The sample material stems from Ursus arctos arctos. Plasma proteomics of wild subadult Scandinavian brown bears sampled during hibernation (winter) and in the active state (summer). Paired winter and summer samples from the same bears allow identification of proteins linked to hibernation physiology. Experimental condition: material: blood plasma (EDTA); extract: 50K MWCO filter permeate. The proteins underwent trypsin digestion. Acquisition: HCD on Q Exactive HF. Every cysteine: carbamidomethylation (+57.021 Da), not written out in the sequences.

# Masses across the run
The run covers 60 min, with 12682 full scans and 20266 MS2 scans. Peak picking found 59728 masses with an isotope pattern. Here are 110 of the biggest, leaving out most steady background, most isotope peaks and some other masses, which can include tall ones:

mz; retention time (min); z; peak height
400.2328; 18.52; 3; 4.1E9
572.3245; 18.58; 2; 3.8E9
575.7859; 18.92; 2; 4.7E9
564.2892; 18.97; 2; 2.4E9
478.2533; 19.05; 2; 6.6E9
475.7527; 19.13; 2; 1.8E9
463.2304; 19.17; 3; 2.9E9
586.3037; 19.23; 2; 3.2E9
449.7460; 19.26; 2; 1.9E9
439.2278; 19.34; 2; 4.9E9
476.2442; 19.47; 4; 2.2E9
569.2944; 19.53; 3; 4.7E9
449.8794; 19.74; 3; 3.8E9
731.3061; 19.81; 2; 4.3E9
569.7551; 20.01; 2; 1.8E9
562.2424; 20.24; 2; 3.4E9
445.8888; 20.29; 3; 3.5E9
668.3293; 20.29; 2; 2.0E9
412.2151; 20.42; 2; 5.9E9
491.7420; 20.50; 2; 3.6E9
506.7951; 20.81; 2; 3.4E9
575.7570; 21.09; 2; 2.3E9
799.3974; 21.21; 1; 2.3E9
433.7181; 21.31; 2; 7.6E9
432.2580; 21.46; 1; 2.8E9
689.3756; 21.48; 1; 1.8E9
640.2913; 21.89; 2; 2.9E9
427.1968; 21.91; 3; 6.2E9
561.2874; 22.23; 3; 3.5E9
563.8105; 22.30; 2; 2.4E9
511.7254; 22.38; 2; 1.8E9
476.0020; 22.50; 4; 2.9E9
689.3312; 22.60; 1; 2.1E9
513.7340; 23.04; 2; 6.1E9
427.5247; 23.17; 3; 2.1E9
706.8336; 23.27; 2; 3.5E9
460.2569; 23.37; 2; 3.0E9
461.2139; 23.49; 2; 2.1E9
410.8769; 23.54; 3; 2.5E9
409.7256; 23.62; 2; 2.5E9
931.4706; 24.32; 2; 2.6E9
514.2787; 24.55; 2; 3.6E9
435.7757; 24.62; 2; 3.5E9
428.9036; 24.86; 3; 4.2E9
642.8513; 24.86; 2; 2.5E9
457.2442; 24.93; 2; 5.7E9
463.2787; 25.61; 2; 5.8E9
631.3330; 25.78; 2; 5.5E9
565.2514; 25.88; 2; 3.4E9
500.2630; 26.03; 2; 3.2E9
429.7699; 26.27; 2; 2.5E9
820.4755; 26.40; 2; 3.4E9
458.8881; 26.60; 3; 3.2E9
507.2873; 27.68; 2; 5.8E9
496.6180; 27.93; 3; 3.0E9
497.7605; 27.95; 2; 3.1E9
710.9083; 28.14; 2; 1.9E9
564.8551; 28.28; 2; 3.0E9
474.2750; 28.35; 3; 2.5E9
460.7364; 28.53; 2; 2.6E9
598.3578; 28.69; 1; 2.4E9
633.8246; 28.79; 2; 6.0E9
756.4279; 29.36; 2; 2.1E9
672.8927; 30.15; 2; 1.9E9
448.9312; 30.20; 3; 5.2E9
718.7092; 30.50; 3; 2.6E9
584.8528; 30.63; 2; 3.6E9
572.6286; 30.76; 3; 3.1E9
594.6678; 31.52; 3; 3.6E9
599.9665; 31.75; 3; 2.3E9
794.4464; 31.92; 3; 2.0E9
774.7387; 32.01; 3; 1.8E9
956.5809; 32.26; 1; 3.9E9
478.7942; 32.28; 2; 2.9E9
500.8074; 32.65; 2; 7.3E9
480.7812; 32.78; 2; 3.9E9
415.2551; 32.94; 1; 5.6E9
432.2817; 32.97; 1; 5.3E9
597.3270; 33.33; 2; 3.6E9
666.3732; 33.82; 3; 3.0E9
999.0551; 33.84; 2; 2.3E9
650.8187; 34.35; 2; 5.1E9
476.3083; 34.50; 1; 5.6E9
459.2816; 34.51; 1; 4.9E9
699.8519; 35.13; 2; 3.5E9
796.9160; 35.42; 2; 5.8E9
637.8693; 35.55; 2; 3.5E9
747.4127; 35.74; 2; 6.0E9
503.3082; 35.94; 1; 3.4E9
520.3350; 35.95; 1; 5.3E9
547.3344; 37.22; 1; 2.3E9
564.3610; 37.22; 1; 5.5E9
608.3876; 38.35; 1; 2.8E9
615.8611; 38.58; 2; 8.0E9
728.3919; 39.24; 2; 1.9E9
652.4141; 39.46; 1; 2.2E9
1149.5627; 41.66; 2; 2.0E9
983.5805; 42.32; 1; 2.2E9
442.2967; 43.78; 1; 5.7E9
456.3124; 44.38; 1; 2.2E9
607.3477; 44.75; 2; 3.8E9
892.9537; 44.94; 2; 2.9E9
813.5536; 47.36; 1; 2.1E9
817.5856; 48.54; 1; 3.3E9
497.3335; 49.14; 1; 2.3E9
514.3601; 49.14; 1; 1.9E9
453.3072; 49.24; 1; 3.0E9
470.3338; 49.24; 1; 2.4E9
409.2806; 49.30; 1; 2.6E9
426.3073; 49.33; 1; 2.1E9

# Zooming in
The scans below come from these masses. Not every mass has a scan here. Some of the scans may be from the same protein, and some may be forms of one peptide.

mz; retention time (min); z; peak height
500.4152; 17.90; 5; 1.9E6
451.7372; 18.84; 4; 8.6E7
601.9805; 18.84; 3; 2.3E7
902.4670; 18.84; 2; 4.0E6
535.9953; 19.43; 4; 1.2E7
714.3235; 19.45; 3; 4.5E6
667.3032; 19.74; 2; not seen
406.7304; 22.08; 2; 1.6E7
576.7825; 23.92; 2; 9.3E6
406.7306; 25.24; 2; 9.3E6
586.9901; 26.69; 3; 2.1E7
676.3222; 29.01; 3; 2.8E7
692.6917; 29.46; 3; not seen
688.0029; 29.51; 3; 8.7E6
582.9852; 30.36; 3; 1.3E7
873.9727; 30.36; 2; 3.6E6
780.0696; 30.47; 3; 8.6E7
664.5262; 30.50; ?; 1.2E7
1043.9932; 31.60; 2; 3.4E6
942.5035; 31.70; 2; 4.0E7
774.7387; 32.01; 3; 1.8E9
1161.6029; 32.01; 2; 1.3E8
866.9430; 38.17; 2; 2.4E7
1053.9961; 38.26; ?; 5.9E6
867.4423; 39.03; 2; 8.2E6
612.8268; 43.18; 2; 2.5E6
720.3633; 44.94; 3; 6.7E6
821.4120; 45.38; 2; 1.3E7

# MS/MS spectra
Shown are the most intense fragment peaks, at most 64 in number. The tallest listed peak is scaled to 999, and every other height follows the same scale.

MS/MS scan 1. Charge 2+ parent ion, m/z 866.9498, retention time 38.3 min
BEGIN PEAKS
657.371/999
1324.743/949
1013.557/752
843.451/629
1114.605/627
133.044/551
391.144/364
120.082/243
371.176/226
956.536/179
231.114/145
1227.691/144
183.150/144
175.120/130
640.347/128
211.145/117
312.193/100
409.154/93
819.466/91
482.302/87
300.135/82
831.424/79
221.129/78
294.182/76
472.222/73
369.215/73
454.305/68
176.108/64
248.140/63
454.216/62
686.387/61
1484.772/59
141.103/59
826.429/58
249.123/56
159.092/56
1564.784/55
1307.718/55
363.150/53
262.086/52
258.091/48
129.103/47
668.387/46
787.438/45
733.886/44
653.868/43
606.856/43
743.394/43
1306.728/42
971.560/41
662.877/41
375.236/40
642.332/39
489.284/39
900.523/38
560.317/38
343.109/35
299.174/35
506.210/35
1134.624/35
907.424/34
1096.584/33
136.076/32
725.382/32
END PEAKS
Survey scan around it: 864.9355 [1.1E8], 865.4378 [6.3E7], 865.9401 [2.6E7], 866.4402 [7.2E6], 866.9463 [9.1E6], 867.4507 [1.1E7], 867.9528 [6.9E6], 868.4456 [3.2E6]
Sequence: FTCPLTGLWPANSLR
How sure: confident, 99%
Fragment matches:
imm F 120.082
imm C(cam) 133.044
imm W 159.092
y(1) 175.120
internal-PL-CO 183.150
internal-PL 211.145
a(2) 221.129
b(2)-H2O 231.114
b(2) 249.123
internal-CP 258.091
internal-TC 262.086
internal-PLT-H2O 294.182
internal-PLT 312.193
internal-PLTG 369.215
internal-CPL 371.176
y(3) 375.236
b(3)-H2O 391.144
b(3) 409.154
internal-TCPL 472.222
internal-PLTGL 482.302
y(4) 489.284
b(4) 506.210
y(5) 560.317
y(6)-NH3 640.347
y(12)-H2O 2+ 653.868
y(6) 657.371
y(12) 2+ 662.877
y(13)-H2O 2+ 733.886
y(7)-NH3 826.429
y(7) 843.451
y(8) 956.536
y(9) 1013.557
y(10) 1114.605
y(11) 1227.691
y(12)-H2O 1306.728
y(12)-NH3 1307.718
y(12) 1324.743
y(13) 1484.772

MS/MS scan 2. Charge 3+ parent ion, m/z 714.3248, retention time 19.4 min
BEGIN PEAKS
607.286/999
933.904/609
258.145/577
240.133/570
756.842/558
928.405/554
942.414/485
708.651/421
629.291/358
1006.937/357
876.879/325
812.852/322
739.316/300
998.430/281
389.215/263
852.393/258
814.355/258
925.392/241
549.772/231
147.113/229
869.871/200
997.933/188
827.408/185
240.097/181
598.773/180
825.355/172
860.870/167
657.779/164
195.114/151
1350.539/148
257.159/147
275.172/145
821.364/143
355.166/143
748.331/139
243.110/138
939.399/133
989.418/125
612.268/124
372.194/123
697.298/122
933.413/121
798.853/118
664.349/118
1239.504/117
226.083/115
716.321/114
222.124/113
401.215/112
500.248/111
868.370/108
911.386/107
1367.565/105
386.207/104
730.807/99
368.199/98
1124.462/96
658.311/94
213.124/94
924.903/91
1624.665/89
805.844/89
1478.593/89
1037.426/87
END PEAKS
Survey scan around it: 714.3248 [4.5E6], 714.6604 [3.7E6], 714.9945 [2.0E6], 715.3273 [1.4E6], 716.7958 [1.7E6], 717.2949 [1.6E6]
Sequence: KEQQDSPDDRDYFQNQK
How sure: confident, 99%
Fragment matches:
y(1) 147.113
y(3) 2+ 195.114
b(2)-H2O 240.133
internal-QN 243.110
b(2) 258.145
y(2) 275.172
y(3)-NH3 372.194
b(3) 386.207
y(3) 389.215
y(4)-NH3 500.248
y(8) 2+ 549.772
y(9)-NH3 2+ 598.773
y(9) 2+ 607.286
b(5)-NH3 612.268
b(5) 629.291
b(11) 2+ 657.779
y(5) 664.349
precursor-NH3 3+ 708.651
b(6) 716.321
b(12)-NH3 2+ 730.807
b(12) 2+ 739.316
y(12)-NH3 2+ 748.331
y(12) 2+ 756.842
y(13)-NH3 2+ 805.844
b(13) 2+ 812.852
y(13) 2+ 814.355
y(6) 827.408
b(14)-NH3 2+ 868.370
y(14)-NH3 2+ 869.871
b(14) 2+ 876.879
b(8)-NH3 911.386
b(15)-H2O 2+ 924.903
b(8) 928.405
y(15)-H2O 2+ 933.413
b(15) 2+ 933.904
b(16)-NH3 2+ 989.418
b(16) 2+ 997.933
y(16)-NH3 2+ 998.430
y(16) 2+ 1006.937

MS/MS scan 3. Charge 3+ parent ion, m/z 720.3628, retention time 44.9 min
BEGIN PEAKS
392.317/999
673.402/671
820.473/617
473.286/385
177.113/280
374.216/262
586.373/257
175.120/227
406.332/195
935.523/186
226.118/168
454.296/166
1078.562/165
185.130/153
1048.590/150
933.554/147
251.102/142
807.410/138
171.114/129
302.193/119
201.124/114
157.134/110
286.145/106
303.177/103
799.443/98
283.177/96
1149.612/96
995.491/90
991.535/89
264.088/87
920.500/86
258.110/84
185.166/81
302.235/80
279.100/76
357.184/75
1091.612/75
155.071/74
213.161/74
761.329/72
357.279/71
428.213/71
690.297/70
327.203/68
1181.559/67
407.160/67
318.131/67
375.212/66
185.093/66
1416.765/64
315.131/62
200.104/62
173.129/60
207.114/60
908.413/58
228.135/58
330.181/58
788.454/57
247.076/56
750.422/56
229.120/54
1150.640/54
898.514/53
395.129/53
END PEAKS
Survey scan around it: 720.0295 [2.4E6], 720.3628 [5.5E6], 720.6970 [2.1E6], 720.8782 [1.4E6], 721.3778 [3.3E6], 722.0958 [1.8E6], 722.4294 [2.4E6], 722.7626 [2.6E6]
Sequence: LAQDMMAFTTDLFSLVAQR as its M+1 isotope
How sure: confident, 99%
Fragment matches:
a(2) 157.134
internal-VA 171.114
internal-SL-CO 173.129
y(1) 175.120
b(2) 185.130
internal-LV-CO 185.166
internal-AQ 200.104
internal-SL 201.124
internal-LV 213.161
internal-DL 229.120
internal-DM 247.076
y(2) 303.177
internal-AQD 315.131
internal-TTD 318.131
y(3)-NH3 357.184
y(3) 374.216
b(4) 428.213
y(4) 473.286
y(5) 586.373
y(6) 673.402
b(6) 690.297
b(7) 761.329
y(7) 820.473
b(8) 908.413
y(8) 933.554
y(9) 1048.590
y(10) 1149.612

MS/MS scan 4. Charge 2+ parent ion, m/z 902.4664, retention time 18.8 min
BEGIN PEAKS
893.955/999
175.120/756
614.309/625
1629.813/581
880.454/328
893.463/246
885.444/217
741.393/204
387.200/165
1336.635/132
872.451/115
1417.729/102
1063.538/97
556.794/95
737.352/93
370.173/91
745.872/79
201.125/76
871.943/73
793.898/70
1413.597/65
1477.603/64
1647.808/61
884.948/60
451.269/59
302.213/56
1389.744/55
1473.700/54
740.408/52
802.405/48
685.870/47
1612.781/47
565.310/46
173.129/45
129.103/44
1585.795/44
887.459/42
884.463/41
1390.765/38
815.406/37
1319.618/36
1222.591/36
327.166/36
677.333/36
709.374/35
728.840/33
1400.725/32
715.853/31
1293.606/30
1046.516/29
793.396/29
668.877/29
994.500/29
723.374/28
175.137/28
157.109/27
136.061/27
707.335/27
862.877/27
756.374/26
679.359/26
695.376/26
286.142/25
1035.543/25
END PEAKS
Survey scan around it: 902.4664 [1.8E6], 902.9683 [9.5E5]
Sequence: TVIHNNNNRPSGIPDR
How sure: likely, 75%
Also possible: anything else (unlikely, 25%)
Fragment matches:
y(1)-H2O 157.109
a(2) 173.129
y(1) 175.120
b(2) 201.125
y(3)-NH3 370.173
y(3) 387.200
b(4) 451.269
b(5) 565.310
y(12) 2+ 677.333
b(6) 679.359
b(13) 2+ 709.374
y(7)-H2O 723.374
y(13)-NH3 2+ 737.352
y(7) 741.393
y(13) 2+ 745.872
b(7) 793.396
y(14)-NH3 2+ 793.898
y(14) 2+ 802.405
b(15) 2+ 815.406
y(8)-NH3 880.454
precursor-H2O 2+ 893.463
precursor-NH3 2+ 893.955
y(9)-NH3 994.500
a(9) 1035.543
b(9)-NH3 1046.516
b(9) 1063.538
y(11)-NH3 1222.591
y(12)-NH3 1336.635
a(13) 1389.744
b(13)-NH3 1400.725
b(13) 1417.729
y(13)-NH3 1473.700
y(14)-H2O 1585.795
b(15)-NH3 1612.781
b(15) 1629.813

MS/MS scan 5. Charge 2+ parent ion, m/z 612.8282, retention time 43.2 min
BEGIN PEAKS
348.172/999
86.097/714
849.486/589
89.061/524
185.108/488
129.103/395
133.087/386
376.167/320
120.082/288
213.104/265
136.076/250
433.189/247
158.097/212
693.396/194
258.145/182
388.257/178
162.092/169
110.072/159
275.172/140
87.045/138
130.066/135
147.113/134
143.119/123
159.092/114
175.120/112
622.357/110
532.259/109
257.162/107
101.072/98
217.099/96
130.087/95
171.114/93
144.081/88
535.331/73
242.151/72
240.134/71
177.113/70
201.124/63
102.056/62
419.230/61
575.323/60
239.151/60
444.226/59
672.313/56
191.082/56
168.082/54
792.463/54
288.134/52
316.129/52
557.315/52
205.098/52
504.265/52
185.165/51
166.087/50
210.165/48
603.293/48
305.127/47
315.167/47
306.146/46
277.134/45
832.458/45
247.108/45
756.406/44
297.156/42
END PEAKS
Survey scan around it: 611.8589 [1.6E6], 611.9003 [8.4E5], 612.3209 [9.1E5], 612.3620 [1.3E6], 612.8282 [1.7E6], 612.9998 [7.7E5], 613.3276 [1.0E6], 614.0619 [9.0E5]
Sequence: [+26.0157]-YWGVASFLQK
How sure: likely, 80%
Also possible: anything else (unlikely, 20%)
Fragment matches:
imm L/I 86.097
imm Q 101.072
imm F 120.082
y(1)-H2O 129.103
y(1)-NH3 130.087
imm Y 136.076
internal-VA-CO 143.119
y(1) 147.113
imm W 159.092
a(1) 162.092
internal-VA 171.114
internal-LQ 242.151
y(2)-H2O 257.162
y(2)-NH3 258.145
y(2) 275.172
internal-ASF-H2O 288.134
internal-ASF 306.146
internal-GVAS 315.167
a(2) 348.172
b(2) 376.167
y(3) 388.257
internal-ASFL 419.230
b(3) 433.189
a(4) 504.265
b(4) 532.259
y(4) 535.331
b(5) 603.293
y(5) 622.357
b(6)-H2O 672.313
y(6) 693.396
y(7) 792.463
y(8)-NH3 832.458
y(8) 849.486

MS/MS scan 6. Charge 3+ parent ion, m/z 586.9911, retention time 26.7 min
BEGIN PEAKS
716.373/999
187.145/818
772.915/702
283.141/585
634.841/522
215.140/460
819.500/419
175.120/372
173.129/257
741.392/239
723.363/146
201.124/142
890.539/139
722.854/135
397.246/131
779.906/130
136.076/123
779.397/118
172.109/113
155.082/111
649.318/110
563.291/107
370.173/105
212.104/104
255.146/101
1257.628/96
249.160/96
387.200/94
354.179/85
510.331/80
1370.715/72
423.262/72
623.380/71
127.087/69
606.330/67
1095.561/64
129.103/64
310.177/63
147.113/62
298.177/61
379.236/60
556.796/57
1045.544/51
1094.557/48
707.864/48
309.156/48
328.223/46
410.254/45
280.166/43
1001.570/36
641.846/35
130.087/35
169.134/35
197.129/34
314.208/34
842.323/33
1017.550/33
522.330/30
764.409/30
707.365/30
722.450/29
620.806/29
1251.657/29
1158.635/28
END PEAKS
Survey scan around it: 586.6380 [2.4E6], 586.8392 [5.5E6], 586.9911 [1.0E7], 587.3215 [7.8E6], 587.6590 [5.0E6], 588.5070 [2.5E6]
Sequence: TLIYGVNTRPSGIPDR
How sure: likely, 75%
Also possible: anything else (unlikely, 25%)
Fragment matches:
imm Y 136.076
y(1) 175.120
a(2) 187.145
b(2)-H2O 197.129
b(2) 215.140
b(3) 328.223
y(3)-NH3 370.173
y(3) 387.200
y(10) 2+ 556.796
y(11) 2+ 606.330
y(12) 2+ 634.841
y(13)-H2O 2+ 707.365
y(13)-NH3 2+ 707.864
y(13) 2+ 716.373
y(7) 741.392
y(14)-NH3 2+ 764.409
y(14) 2+ 772.915
y(10)-NH3 1095.561
y(12)-NH3 1251.657

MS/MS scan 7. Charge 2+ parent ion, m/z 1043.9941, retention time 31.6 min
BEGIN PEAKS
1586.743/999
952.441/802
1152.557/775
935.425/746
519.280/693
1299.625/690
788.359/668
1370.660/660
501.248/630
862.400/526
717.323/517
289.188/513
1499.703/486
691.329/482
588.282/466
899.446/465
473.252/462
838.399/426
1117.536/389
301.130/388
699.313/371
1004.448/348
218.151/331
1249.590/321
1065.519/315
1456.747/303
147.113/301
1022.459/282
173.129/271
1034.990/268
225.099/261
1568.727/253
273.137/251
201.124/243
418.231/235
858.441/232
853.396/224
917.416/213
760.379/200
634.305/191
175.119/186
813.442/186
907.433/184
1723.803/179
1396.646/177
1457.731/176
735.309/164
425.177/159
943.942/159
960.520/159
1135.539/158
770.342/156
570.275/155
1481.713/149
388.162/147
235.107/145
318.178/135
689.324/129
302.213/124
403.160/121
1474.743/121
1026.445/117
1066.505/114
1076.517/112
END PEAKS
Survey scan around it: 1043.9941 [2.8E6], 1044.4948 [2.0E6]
Sequence: SLYHSEAFSINFGDTEAAK
How sure: confident, 99%
Fragment matches:
y(1) 147.113
a(2) 173.129
b(2) 201.124
y(2) 218.151
internal-HS 225.099
internal-FS 235.107
internal-YH-CO 273.137
y(3) 289.188
internal-YH 301.130
internal-YHS 388.162
y(4) 418.231
internal-HSEA 425.177
a(4) 473.252
b(4) 501.248
y(5) 519.280
b(5)-H2O 570.275
b(5) 588.282
y(6) 634.305
a(6) 689.324
y(7) 691.329
b(6)-H2O 699.313
b(6) 717.323
b(7)-H2O 770.342
b(7) 788.359
y(8) 838.399
y(16)-H2O 2+ 853.396
y(16) 2+ 862.400
a(8) 907.433
b(8)-H2O 917.416
b(8) 935.425
y(17) 2+ 943.942
y(9) 952.441
b(9)-H2O 1004.448
b(9) 1022.459
precursor-H2O 2+ 1034.990
y(10) 1065.519
b(10)-H2O 1117.536
b(10) 1135.539
y(11) 1152.557
b(11) 1249.590
y(12) 1299.625
y(13) 1370.660
b(12) 1396.646
y(14)-H2O 1481.713
y(14) 1499.703
b(14) 1568.727
y(15) 1586.743
y(16) 1723.803

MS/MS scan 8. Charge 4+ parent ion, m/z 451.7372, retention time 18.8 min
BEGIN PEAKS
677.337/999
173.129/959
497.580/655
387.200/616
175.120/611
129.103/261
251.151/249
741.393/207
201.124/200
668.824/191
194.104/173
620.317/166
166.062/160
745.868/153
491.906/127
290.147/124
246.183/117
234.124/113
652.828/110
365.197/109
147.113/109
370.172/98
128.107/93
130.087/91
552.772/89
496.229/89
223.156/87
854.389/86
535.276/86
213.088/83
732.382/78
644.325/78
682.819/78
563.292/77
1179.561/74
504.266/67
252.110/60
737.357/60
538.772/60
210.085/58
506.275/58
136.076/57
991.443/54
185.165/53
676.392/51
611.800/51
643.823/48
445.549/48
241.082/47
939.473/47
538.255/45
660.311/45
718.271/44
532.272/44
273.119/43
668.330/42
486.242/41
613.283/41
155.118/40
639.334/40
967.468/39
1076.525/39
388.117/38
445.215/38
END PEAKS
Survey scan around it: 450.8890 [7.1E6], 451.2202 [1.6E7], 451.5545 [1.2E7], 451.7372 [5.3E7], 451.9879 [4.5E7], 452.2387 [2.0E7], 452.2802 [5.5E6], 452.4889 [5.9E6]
Sequence: TVIHNNNNRPSGIPDR
How sure: likely, 75%
Also possible: anything else (unlikely, 25%)
Fragment matches:
a(2) 173.129
y(1) 175.120
y(3) 2+ 194.104
b(2) 201.124
internal-PD 213.088
internal-IH-CO 223.156
internal-IH 251.151
internal-HN 252.110
y(2)-NH3 273.119
y(2) 290.147
internal-IHN 365.197
y(3)-NH3 370.172
y(3) 387.200
b(8)-H2O 2+ 445.215
y(13) 3+ 497.580
y(9) 2+ 506.275
b(9) 2+ 532.272
y(14) 3+ 535.276
y(10) 2+ 563.292
y(11)-NH3 2+ 611.800
y(11) 2+ 620.317
b(12)-H2O 2+ 643.823
b(12) 2+ 652.828
y(12)-H2O 2+ 668.330
y(12)-NH3 2+ 668.824
y(12) 2+ 677.337
y(13)-NH3 2+ 737.357
y(7) 741.393
y(13) 2+ 745.868

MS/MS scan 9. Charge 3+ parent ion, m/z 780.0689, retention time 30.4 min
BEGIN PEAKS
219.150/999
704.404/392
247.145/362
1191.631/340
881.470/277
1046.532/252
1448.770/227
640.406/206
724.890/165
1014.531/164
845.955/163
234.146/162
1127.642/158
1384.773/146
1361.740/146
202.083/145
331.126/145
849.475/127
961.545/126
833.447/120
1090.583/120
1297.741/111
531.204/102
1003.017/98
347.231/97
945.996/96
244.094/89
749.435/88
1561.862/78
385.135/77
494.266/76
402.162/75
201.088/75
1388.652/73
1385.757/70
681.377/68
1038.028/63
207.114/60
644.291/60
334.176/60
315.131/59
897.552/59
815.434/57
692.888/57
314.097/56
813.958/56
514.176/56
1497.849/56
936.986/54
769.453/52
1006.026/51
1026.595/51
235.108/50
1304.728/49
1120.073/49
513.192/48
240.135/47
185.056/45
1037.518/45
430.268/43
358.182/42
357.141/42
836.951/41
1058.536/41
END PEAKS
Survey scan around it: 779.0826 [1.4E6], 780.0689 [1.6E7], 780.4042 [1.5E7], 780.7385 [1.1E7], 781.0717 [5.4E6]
Sequence: VFSNEAELSGITEKEPLM[+15.9949]LSK
How sure: confident, 99%
Fragment matches:
internal-EA 201.088
internal-SN 202.083
internal-FS-CO 207.114
a(2) 219.150
y(2) 234.146
internal-FS 235.108
internal-NE 244.094
b(2) 247.145
internal-NEA 315.131
internal-SNE 331.126
b(3) 334.176
y(3) 347.231
internal-PLM[+15.9949] 358.182
internal-SNEA 402.162
y(4)-CH4SO 430.268
y(4) 494.266
y(6)-CH4SO 640.406
y(12) 2+ 681.377
y(13)-CH4SO 2+ 692.888
y(6) 704.404
y(13) 2+ 724.890
y(7)-CH4SO 769.453
y(15)-CH4SO 2+ 813.958
y(7)-H2O 815.434
y(7) 833.447
y(15)-H2O 2+ 836.951
y(15) 2+ 845.955
y(16)-CH4SO 2+ 849.475
y(16) 2+ 881.470
y(17)-H2O 2+ 936.986
y(17) 2+ 945.996
y(8) 961.545
y(18) 2+ 1003.017
y(19)-CH4SO 2+ 1014.531
y(19)-H2O 2+ 1037.518
y(19)-NH3 2+ 1038.028
y(19) 2+ 1046.532
y(9) 1090.583
y(20) 2+ 1120.073
y(10)-CH4SO 1127.642
y(10) 1191.631
y(12)-CH4SO 1297.741
y(11) 1304.728
y(12) 1361.740
y(13)-CH4SO 1384.773
y(13) 1448.770
y(14)-CH4SO 1497.849
y(14) 1561.862

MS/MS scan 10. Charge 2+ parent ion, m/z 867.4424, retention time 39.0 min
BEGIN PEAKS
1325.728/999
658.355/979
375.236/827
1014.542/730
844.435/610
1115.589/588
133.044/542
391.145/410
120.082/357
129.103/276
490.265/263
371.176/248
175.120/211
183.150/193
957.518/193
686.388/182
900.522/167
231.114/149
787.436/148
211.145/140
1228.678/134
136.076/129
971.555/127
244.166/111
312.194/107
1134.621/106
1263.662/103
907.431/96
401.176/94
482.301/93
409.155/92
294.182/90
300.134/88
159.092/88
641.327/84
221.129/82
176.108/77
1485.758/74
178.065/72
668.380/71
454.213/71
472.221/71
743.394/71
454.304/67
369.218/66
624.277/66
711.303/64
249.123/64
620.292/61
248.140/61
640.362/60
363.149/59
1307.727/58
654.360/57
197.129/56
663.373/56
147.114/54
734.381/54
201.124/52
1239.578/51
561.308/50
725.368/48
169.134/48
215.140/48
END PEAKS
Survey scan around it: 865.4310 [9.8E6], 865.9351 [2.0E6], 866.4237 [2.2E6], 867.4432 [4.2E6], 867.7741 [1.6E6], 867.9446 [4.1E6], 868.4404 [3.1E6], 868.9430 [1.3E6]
Against scan 1, the neutral mass is about 0.99 Da heavier. Recurring here: scan 1's b(2), b(3), y(1) and y(3). Moved by the same mass: scan 1's y(4) to 490.265, y(5) to 561.308, y(6) to 658.355, y(7) to 844.435, y(8) to 957.518.
Sequence: FTCPLTGLWPAN[+0.9840]SLR
How sure: confident, 99%
Fragment matches:
imm F 120.082
imm C(cam) 133.044
imm W 159.092
y(1) 175.120
internal-PL-CO 183.150
internal-LT-H2O 197.129
internal-SL 201.124
internal-PL 211.145
internal-LT 215.140
a(2) 221.129
b(2)-H2O 231.114
b(2) 249.123
internal-PLT-H2O 294.182
internal-PLT 312.194
internal-PLTG 369.218
internal-CPL 371.176
y(3) 375.236
b(3)-H2O 391.145
b(3) 409.155
internal-TCPL 472.221
internal-PLTGL 482.301
y(4) 490.265
y(5) 561.308
y(6)-NH3 641.327
y(12)-H2O 2+ 654.360
y(6) 658.355
y(12) 2+ 663.373
internal-PLTGLW 668.380
y(13)-H2O 2+ 734.381
y(7) 844.435
y(8) 957.518
y(9) 1014.542
y(10) 1115.589
y(11) 1228.678
y(12)-H2O 1307.727
y(12) 1325.728
y(13) 1485.758

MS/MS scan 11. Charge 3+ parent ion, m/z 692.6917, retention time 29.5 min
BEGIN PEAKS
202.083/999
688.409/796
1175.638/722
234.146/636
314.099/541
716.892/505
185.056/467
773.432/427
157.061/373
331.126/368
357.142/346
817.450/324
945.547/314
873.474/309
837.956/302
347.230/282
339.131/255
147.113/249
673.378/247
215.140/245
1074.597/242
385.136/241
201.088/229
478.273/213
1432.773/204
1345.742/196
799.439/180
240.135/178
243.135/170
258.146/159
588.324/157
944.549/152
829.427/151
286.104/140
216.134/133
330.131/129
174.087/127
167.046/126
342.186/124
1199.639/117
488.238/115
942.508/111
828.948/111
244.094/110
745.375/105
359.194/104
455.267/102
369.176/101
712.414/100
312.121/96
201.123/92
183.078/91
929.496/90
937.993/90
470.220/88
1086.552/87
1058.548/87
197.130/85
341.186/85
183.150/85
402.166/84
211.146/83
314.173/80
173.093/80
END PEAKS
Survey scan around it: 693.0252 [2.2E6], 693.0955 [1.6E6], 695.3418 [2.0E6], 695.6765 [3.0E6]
Sequence: SNEAELSGITEKEPLMLSK
How sure: confident, 99%
Fragment matches:
y(1) 147.113
internal-EA-CO 173.093
a(2) 174.087
internal-EA-H2O 183.078
internal-PL-CO 183.150
b(2)-NH3 185.056
internal-IT-H2O 197.130
internal-EA 201.088
internal-LS 201.123
b(2) 202.083
internal-PL 211.146
internal-IT 215.140
y(2)-H2O 216.134
y(2) 234.146
internal-EK-H2O 240.135
internal-EL 243.135
internal-NE 244.094
internal-EK 258.146
internal-EAE-H2O 312.121
b(3)-NH3 314.099
internal-AEL 314.173
internal-EAE 330.131
b(3) 331.126
internal-PLM 342.186
y(3) 347.230
internal-TEK 359.194
b(4)-NH3 385.136
b(4) 402.166
internal-PLML 455.267
y(4) 478.273
internal-TEKE 488.238
y(10) 2+ 588.324
y(12) 2+ 673.378
y(6) 688.409
y(13) 2+ 716.892
y(14) 2+ 773.432
y(7)-H2O 799.439
y(7) 817.450
y(15)-H2O 2+ 828.948
y(15) 2+ 837.956
y(16) 2+ 873.474
y(17) 2+ 937.993
y(8) 945.547
y(9) 1074.597
y(10) 1175.638
y(12) 1345.742
y(13) 1432.773

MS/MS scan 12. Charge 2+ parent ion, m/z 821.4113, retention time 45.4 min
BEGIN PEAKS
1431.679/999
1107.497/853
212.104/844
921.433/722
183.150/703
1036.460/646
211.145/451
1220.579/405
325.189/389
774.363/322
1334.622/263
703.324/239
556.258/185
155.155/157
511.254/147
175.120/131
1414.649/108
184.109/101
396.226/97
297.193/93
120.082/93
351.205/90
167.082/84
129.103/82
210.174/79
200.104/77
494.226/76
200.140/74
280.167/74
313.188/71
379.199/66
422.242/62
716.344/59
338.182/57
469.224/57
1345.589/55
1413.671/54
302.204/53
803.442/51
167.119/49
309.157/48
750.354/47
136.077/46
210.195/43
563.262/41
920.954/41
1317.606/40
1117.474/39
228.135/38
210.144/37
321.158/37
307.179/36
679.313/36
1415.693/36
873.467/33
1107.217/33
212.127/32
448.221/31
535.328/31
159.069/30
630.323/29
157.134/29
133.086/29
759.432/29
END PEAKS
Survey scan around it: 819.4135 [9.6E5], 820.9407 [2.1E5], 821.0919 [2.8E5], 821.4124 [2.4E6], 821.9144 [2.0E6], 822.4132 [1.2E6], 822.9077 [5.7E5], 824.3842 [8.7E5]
Sequence: [+26.0157]-IAPNLADFAFSMYR
How sure: likely, 80%
Also possible: anything else (unlikely, 20%)
Fragment matches:
imm F 120.082
imm Y 136.077
y(1) 175.120
a(2) 183.150
internal-PN-CO 184.109
internal-NL-CO 200.140
b(2) 211.145
internal-PN 212.104
internal-NL 228.135
y(2)-NH3 321.158
internal-PNL 325.189
y(2) 338.182
internal-APNL 396.226
b(4) 422.242
y(3) 469.224
internal-PNLAD 511.254
b(5) 535.328
y(4) 556.258
y(5) 703.324
y(12) 2+ 716.344
y(6) 774.363
y(7) 921.433
y(8) 1036.460
y(9) 1107.497
y(10) 1220.579
y(11)-NH3 1317.606
y(11) 1334.622
y(12)-H2O 1413.671
y(12)-NH3 1414.649
y(12) 1431.679

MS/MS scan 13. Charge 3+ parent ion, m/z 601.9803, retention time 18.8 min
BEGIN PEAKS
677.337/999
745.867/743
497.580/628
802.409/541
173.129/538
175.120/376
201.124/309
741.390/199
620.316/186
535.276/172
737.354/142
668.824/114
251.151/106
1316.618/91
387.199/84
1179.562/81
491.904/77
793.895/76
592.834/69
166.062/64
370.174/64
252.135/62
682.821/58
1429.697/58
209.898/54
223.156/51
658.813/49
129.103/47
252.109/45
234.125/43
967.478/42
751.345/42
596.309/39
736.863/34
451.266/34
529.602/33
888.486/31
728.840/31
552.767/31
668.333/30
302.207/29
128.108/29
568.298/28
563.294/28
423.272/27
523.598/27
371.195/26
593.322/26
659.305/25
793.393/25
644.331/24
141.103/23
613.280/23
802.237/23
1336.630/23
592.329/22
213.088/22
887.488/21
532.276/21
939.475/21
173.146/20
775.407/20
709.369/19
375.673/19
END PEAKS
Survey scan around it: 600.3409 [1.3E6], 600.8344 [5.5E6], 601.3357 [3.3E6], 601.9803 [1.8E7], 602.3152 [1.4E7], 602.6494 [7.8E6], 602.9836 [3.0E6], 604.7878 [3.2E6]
Sequence: TVIHNNNNRPSGIPDR
How sure: likely, 75%
Also possible: anything else (unlikely, 25%)
Fragment matches:
a(2) 173.129
y(1) 175.120
b(2) 201.124
internal-PD 213.088
internal-IH-CO 223.156
internal-IH 251.151
internal-HN 252.109
y(3)-NH3 370.174
y(7) 2+ 371.195
y(3) 387.199
a(4) 423.272
b(4) 451.266
y(13) 3+ 497.580
b(9) 2+ 532.276
y(14) 3+ 535.276
y(10) 2+ 563.294
y(15) 3+ 568.298
precursor-NH3 3+ 596.309
y(11) 2+ 620.316
y(6) 644.331
y(12)-H2O 2+ 668.333
y(12)-NH3 2+ 668.824
y(12) 2+ 677.337
b(13) 2+ 709.369
y(13)-H2O 2+ 736.863
y(13)-NH3 2+ 737.354
y(7) 741.390
y(13) 2+ 745.867
b(7) 793.393
y(14)-NH3 2+ 793.895
y(14) 2+ 802.409
y(12)-NH3 1336.630

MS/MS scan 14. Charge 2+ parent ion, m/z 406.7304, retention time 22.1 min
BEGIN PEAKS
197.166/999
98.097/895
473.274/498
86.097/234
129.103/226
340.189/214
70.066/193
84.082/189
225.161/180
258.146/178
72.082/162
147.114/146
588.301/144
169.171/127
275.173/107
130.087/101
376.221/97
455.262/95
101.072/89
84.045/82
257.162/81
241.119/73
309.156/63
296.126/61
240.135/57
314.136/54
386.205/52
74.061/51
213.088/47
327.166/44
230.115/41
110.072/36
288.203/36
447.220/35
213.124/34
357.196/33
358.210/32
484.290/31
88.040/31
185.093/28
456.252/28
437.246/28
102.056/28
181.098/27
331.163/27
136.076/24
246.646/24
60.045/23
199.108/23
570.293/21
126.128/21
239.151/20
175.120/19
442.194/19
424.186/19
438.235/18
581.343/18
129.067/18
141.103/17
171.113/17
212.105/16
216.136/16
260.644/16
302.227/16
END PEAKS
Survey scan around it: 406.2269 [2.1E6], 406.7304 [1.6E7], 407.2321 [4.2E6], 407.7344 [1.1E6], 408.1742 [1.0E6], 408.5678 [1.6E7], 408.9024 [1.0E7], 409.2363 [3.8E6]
Sequence: [+26.0157]-VVDPTQK
How sure: probable, 85%
Also possible: anything else (unlikely, 15%)
Fragment matches:
imm P 70.066
imm V 72.082
imm T 74.061
imm Q-NH3 84.045
imm K-NH3 84.082
imm D 88.040
a(1) 98.097
imm Q 101.072
y(1)-H2O 129.103
y(1)-NH3 130.087
y(1) 147.114
internal-PT-CO 171.113
internal-PT-H2O 181.098
internal-DP-CO 185.093
a(2) 197.166
internal-PT 199.108
internal-TQ-H2O 212.105
internal-DP 213.088
b(2) 225.161
internal-TQ 230.115
y(2)-H2O 257.162
y(2)-NH3 258.146
y(2) 275.173
internal-DPT-H2O 296.126
internal-PTQ-H2O 309.156
internal-DPT 314.136
internal-PTQ 327.166
b(3) 340.189
y(3)-H2O 358.210
y(3) 376.221
b(4) 437.246
internal-DPTQ 442.194
y(4)-H2O 455.262
y(4)-NH3 456.252
y(4) 473.274
y(5)-H2O 570.293
y(5) 588.301

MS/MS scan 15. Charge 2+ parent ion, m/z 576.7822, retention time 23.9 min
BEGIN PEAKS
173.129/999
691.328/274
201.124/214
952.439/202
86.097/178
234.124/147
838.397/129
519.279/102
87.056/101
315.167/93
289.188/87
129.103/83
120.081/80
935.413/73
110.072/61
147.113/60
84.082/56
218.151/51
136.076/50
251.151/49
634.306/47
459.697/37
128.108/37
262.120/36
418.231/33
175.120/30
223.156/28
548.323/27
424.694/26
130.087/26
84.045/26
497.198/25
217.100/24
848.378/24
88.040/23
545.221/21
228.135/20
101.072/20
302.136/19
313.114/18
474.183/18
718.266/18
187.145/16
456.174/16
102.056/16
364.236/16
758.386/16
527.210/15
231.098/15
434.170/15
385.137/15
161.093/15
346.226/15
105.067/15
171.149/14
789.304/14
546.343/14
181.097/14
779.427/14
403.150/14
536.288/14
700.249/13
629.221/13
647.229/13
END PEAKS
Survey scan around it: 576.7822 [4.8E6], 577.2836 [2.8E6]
Compared with scan 7, this peptide measures about 934.42 Da lighter. Recurring here: that scan's y(2), y(3), y(4), y(5), y(6), y(7), y(8) and y(9). Shifted by that mass: scan 7's b(11) to 315.167 (b(3) here).
Sequence: SINFGDTEAAK
How sure: confident, 99%
Fragment matches:
imm E-H2O 84.045
imm K-NH3 84.082
imm L/I 86.097
imm N 87.056
imm D 88.040
imm E 102.056
imm F 120.081
y(1)-H2O 129.103
y(1)-NH3 130.087
y(1) 147.113
a(2) 173.129
b(2) 201.124
y(2) 218.151
internal-IN 228.135
internal-TE 231.098
internal-NF-CO 234.124
internal-NF 262.120
y(3) 289.188
internal-TEA 302.136
b(3) 315.167
internal-GDTE 403.150
y(4) 418.231
internal-NFGD 434.170
y(5) 519.279
y(6) 634.306
y(7) 691.328
y(8) 838.397
b(9) 935.413
y(9) 952.439

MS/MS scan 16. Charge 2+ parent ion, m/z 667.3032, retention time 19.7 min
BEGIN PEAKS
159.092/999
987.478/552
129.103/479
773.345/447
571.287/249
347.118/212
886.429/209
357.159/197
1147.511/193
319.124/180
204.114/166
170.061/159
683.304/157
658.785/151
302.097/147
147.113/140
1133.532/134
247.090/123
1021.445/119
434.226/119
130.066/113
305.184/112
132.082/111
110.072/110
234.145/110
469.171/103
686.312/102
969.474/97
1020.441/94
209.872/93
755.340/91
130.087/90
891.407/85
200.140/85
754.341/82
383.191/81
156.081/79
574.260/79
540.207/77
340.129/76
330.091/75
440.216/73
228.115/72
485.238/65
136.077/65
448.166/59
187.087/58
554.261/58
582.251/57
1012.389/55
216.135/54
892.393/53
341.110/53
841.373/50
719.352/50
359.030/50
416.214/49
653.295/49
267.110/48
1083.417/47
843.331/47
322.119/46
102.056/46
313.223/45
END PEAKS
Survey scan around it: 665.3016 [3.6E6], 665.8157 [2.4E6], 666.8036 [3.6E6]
Sequence: WCTISDHEASK
How sure: probable, 90%
Fragment matches:
imm E 102.056
imm H 110.072
y(1)-H2O 129.103
y(1)-NH3 130.087
y(1) 147.113
imm W 159.092
y(2)-H2O 216.135
y(2) 234.145
internal-HE 267.110
y(3) 305.184
a(2) 319.124
internal-SDH-H2O 322.119
internal-SDH 340.129
b(2) 347.118
y(4)-H2O 416.214
y(4) 434.226
b(3) 448.166
internal-SDHE 469.171
y(9)-H2O 2+ 485.238
y(5)-NH3 554.261
y(5) 571.287
y(10) 2+ 574.260
precursor-NH3 2+ 658.785
y(6) 686.312
y(7)-H2O 755.340
y(7) 773.345
y(8) 886.429
y(9)-H2O 969.474
y(9) 987.478
y(10) 1147.511
Looks chimeric with: AKLEEQAEQMR (2+), giving b(2) 200.140, b(3) 313.223, y(7) 891.407, y(8) 1020.441, y(9) 1133.532

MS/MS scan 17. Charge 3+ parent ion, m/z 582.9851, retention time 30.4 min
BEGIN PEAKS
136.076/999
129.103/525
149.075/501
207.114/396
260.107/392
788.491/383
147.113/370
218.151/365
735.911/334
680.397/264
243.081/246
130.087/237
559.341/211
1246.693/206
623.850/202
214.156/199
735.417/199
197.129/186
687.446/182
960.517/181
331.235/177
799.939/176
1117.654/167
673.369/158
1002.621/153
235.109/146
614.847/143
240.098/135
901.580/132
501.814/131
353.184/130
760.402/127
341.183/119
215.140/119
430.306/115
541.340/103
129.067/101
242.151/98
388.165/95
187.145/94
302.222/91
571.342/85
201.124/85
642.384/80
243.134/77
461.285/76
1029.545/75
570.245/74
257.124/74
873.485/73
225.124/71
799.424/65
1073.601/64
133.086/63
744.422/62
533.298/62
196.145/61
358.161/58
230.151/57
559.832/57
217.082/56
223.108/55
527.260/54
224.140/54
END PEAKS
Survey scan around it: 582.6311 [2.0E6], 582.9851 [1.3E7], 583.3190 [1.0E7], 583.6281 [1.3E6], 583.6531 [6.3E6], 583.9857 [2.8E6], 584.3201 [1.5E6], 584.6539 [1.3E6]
Sequence: MQQLEDTLTKEVLAK
How sure: confident, 99%
Fragment matches:
y(1)-H2O 129.103
y(1)-NH3 130.087
y(1) 147.113
internal-TL-CO 187.145
internal-TL-H2O 197.129
y(2)-NH3 201.124
internal-QL-CO 214.156
internal-TL 215.140
internal-DT 217.082
y(2) 218.151
internal-LE-H2O 225.124
internal-TK 230.151
internal-QL 242.151
b(2)-NH3 243.081
internal-LE 243.134
internal-QQ 257.124
b(2) 260.107
y(3) 331.235
internal-LED 358.161
b(3) 388.165
y(4) 430.306
y(9) 2+ 501.814
y(5)-H2O 541.340
y(5) 559.341
y(11)-H2O 2+ 614.847
y(11) 2+ 623.850
y(12) 2+ 680.397
y(6) 687.446
y(13)-H2O 2+ 735.417
y(13)-NH3 2+ 735.911
y(13) 2+ 744.422
y(7) 788.491
y(14)-NH3 2+ 799.939
y(8) 901.580
y(9) 1002.621
y(10) 1117.654
y(11) 1246.693

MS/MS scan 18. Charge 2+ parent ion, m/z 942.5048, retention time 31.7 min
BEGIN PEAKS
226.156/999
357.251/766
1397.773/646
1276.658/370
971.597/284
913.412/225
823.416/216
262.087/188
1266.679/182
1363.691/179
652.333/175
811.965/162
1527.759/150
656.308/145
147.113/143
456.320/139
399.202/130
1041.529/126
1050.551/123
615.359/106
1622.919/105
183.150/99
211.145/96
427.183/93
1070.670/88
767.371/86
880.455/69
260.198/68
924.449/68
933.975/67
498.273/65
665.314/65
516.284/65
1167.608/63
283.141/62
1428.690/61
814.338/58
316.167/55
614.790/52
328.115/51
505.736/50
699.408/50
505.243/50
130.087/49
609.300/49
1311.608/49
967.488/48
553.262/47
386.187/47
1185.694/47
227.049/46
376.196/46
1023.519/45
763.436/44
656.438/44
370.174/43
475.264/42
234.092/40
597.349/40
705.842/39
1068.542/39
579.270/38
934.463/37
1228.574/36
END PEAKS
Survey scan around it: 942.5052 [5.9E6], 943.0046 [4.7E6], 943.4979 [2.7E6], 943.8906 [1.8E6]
Sequence: TCPKPDDVPFATVVPLK
How sure: confident, 99%
Fragment matches:
y(1)-NH3 130.087
y(1) 147.113
internal-PL-CO 183.150
internal-PL 211.145
internal-PK 226.156
a(2) 234.092
y(2) 260.198
b(2) 262.087
internal-PFA 316.167
internal-PDD 328.115
y(3) 357.251
internal-CPK 386.187
internal-PDDV 427.183
y(4) 456.320
b(9) 2+ 505.736
internal-PFATV 516.284
internal-PKPDD 553.262
b(10) 2+ 579.270
b(11) 2+ 614.790
internal-PKPDDV 652.333
b(12)-H2O 2+ 656.308
y(6) 656.438
b(12) 2+ 665.314
b(13)-H2O 2+ 705.842
y(14) 2+ 763.436
y(15) 2+ 811.965
b(7) 814.338
b(8) 913.412
y(9) 971.597
y(10) 1070.670
y(11) 1185.694
b(11) 1228.574
b(12)-H2O 1311.608
y(13) 1397.773
b(13) 1428.690
b(14) 1527.759
y(15) 1622.919

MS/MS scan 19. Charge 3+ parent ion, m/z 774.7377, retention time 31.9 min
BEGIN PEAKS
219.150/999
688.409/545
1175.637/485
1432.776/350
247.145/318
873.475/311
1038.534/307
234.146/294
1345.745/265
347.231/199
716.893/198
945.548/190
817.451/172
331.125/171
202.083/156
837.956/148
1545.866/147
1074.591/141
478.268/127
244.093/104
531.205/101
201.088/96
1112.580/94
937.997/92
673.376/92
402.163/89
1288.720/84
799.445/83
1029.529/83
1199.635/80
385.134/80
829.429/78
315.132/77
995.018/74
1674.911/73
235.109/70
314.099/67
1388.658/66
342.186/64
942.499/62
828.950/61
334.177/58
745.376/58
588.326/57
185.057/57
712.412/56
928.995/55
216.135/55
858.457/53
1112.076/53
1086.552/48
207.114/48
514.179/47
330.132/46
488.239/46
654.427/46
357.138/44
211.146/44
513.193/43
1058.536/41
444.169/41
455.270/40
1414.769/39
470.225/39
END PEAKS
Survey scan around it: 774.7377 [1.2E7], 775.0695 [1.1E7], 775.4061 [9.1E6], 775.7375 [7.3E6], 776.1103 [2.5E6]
Relative to scan 9, this peptide measures about 15.99 Da lighter. The peaks in common include scan 9's b(2), b(3), y(2) and y(3). Moved by the same mass: that scan's y(4) to 478.268, y(6) to 688.409, y(7) to 817.451, y(8) to 945.548, y(9) to 1074.591.
Sequence: VFSNEAELSGITEKEPLMLSK
How sure: confident, 99%
Fragment matches:
internal-EA 201.088
internal-SN 202.083
internal-FS-CO 207.114
internal-PL 211.146
y(2)-H2O 216.135
a(2) 219.150
y(2) 234.146
internal-FS 235.109
internal-NE 244.093
b(2) 247.145
internal-NEA 315.132
internal-EAE 330.132
internal-SNE 331.125
b(3) 334.177
internal-PLM 342.186
y(3) 347.231
internal-SNEA 402.163
internal-PLML 455.270
y(4) 478.268
internal-TEKE 488.239
y(10) 2+ 588.326
y(12) 2+ 673.376
y(6) 688.409
y(13) 2+ 716.893
y(7)-H2O 799.445
y(7) 817.451
y(15)-H2O 2+ 828.950
y(15) 2+ 837.956
y(16) 2+ 873.475
y(17)-H2O 2+ 928.995
y(17) 2+ 937.997
y(8) 945.548
y(18) 2+ 995.018
y(19)-H2O 2+ 1029.529
y(19) 2+ 1038.534
y(9) 1074.591
y(20) 2+ 1112.076
y(20) 2+ iso1 1112.580
y(10) 1175.637
y(11) 1288.720
y(12) 1345.745
y(13)-H2O 1414.769
y(13) 1432.776
y(14) 1545.866
y(15) 1674.911

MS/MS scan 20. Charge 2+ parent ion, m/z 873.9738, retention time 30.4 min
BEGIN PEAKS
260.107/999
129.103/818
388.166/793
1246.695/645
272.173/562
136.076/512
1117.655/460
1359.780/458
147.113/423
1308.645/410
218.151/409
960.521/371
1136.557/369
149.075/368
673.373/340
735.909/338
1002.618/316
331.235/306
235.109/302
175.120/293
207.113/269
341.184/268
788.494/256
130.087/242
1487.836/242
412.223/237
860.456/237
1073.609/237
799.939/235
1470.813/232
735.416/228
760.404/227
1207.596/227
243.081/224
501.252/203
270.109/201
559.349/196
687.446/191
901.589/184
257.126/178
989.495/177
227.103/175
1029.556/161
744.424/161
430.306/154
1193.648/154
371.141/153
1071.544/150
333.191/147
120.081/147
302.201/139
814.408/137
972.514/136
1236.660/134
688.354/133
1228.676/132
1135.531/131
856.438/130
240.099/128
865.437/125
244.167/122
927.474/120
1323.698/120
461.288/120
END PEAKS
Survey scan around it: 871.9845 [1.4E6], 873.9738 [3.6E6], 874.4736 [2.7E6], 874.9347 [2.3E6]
The same neutral mass as scan 17, at another charge and at about the same time. The peaks in common include scan 17's y(5), y(6), y(7), y(8), y(9), y(10), y(11) and y(13) 2+.
Sequence: MQQLEDTLTKEVLAK
How sure: confident, 99%
Fragment matches:
y(1)-H2O 129.103
y(1)-NH3 130.087
y(1) 147.113
y(2) 218.151
b(2)-NH3 243.081
internal-QQ 257.126
b(2) 260.107
y(3) 331.235
b(3)-NH3 371.141
b(3) 388.166
y(4) 430.306
b(4) 501.252
y(5) 559.349
y(6) 687.446
y(13)-H2O 2+ 735.416
y(13)-NH3 2+ 735.909
y(13) 2+ 744.424
y(7) 788.494
y(14)-NH3 2+ 799.939
y(8) 901.589
y(9) 1002.618
y(10) 1117.655
y(11)-H2O 1228.676
y(11) 1246.695
y(12) 1359.780
y(13)-NH3 1470.813
y(13) 1487.836
Looks chimeric with: YVASSYLSLSPDKWK (2+), giving y(2) 333.191, y(3) 461.288, y(5) 673.373, y(6) 760.404, y(8) 960.521, b(10) 1071.544, y(9) 1073.609, y(11) 1323.698

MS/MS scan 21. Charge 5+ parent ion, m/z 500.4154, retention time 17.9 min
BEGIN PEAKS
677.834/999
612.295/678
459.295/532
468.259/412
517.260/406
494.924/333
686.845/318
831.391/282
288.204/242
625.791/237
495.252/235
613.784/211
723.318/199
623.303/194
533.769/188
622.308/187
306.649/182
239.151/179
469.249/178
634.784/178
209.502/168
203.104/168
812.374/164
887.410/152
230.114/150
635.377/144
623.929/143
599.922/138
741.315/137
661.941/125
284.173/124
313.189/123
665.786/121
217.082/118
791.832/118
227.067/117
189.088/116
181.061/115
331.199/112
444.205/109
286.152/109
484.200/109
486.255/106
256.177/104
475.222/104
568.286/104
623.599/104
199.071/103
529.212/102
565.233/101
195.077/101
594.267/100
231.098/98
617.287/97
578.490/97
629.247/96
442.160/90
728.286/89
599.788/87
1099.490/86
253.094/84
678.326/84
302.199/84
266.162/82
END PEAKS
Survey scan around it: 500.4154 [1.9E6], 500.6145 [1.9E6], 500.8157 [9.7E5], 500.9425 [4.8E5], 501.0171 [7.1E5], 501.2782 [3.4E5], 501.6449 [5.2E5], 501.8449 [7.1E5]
Sequence: AVQDTDASQHDHEDHAEPACHK
How sure: probable, 90%
Fragment matches:
y(2)-H2O 266.162
y(2) 284.173
y(5) 2+ 306.649
y(3) 444.205
y(8) 2+ 475.222
y(15) 3+ 599.922
y(5) 612.295
y(16) 3+ 623.599
y(16) 3+ iso1 623.929
b(18) 3+ 661.941
y(11) 2+ 665.786
y(13) 2+ 791.832
y(7) 812.374

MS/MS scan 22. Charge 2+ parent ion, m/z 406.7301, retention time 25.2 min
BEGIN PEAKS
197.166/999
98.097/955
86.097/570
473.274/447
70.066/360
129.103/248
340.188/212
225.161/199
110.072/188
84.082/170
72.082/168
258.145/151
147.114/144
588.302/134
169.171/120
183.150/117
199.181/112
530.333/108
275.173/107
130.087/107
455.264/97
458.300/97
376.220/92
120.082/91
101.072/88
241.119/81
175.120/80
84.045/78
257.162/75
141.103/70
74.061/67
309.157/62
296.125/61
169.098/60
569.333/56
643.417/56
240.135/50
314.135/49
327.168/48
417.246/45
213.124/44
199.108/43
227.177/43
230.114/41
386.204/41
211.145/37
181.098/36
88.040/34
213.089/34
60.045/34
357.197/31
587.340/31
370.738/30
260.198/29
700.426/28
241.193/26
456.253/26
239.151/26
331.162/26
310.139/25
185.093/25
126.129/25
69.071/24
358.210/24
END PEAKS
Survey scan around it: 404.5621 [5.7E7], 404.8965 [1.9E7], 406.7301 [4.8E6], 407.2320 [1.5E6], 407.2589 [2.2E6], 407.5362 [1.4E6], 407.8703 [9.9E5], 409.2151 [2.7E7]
Same precursor as scan 14, but 3 min later. The peaks in common include that scan's b(2), b(3), y(1), y(2), y(3), y(4) and y(5).
Sequence: [+26.0157]-VVDPTQK
How sure: probable, 85%
Also possible: anything else (unlikely, 15%)
Fragment matches:
imm P 70.066
imm V 72.082
imm T 74.061
imm Q-NH3 84.045
imm K-NH3 84.082
imm D 88.040
a(1) 98.097
imm Q 101.072
y(1)-H2O 129.103
y(1)-NH3 130.087
y(1) 147.114
internal-PT-H2O 181.098
internal-DP-CO 185.093
a(2) 197.166
internal-PT 199.108
internal-DP 213.089
b(2) 225.161
internal-TQ 230.114
y(2)-H2O 257.162
y(2)-NH3 258.145
y(2) 275.173
internal-DPT-H2O 296.125
internal-PTQ-H2O 309.157
internal-DPT 314.135
internal-PTQ 327.168
b(3) 340.188
y(3)-H2O 358.210
y(3) 376.220
y(4)-H2O 455.264
y(4) 473.274
y(5) 588.302

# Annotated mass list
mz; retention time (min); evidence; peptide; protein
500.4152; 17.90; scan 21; AVQDTDASQHDHEDHAEPACHK; Alpha-1-antitrypsin (A0A384CND2)
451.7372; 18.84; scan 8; TVIHNNNNRPSGIPDR (uncertain); -
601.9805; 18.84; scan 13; TVIHNNNNRPSGIPDR (uncertain); -
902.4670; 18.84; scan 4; TVIHNNNNRPSGIPDR (uncertain); -
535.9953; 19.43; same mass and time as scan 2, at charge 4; KEQQDSPDDRDYFQNQK; SERPINF2
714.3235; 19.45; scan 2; KEQQDSPDDRDYFQNQK; SERPINF2
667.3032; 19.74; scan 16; WCTISDHEASK; Inhibitor of carbonic anhydrase isoform X1 (A0A384DI55)
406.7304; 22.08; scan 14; [+26.0157]-VVDPTQK; Alpha-1-antitrypsin (A0A384CND2)
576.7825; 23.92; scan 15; SINFGDTEAAK; Alpha-1-antitrypsin (A0A384CND2)
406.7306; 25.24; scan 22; [+26.0157]-VVDPTQK; Alpha-1-antitrypsin (A0A384CND2)
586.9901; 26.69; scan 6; TLIYGVNTRPSGIPDR (uncertain); -
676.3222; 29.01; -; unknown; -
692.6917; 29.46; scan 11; SNEAELSGITEKEPLMLSK; Alpha-1-antitrypsin (A0A384CND2)
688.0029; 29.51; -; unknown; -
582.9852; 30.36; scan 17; MQQLEDTLTKEVLAK; Alpha-1-antitrypsin (A0A384CND2)
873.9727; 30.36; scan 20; MQQLEDTLTKEVLAK; Alpha-1-antitrypsin (A0A384CND2)
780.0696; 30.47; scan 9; VFSNEAELSGITEKEPLM[+15.9949]LSK; Alpha-1-antitrypsin (A0A384CND2)
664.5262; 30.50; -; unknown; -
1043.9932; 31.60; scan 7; SLYHSEAFSINFGDTEAAK; Alpha-1-antitrypsin (A0A384CND2)
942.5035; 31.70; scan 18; TCPKPDDVPFATVVPLK; APOH
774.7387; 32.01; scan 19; VFSNEAELSGITEKEPLMLSK; Alpha-1-antitrypsin (A0A384CND2)
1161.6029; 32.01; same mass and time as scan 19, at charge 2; VFSNEAELSGITEKEPLMLSK; Alpha-1-antitrypsin (A0A384CND2)
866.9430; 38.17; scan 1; FTCPLTGLWPANSLR; APOH
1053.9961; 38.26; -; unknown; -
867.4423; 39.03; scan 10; FTCPLTGLWPAN[+0.9840]SLR; APOH
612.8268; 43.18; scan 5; [+26.0157]-YWGVASFLQK (uncertain); RBP4, if the peptide is right
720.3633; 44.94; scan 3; LAQDMMAFTTDLFSLVAQR as its M+1 isotope; SERPINF2
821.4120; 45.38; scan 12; [+26.0157]-IAPNLADFAFSMYR (uncertain); Alpha-1-antitrypsin (A0A384CND2), if the peptide is right

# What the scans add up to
- Scans 1, 10 and 18: 2 peptides of Beta-2-glycoprotein 1 (APOH, A0A452RRK4, Ursus americanus). These scans cover residues 22-38 and 64-78 of its 345 residues.
- Scans 2 and 3: 2 peptides of Serpin family F member 2 (SERPINF2, A0A452RKW1, Ursus americanus). These scans cover residues 82-100 and 445-461 of its 491 residues.
- Scans 7, 9, 11, 14, 15, 17, 19, 20, 21 and 22: 7 peptides of Alpha-1-antitrypsin (LOC103669781, A0A384CND2, Ursus maritimus). These scans cover residues 31-52, 163-181, 287-301, 338-358 and 415-421 of its 421 residues. Scan 12 may belong here too.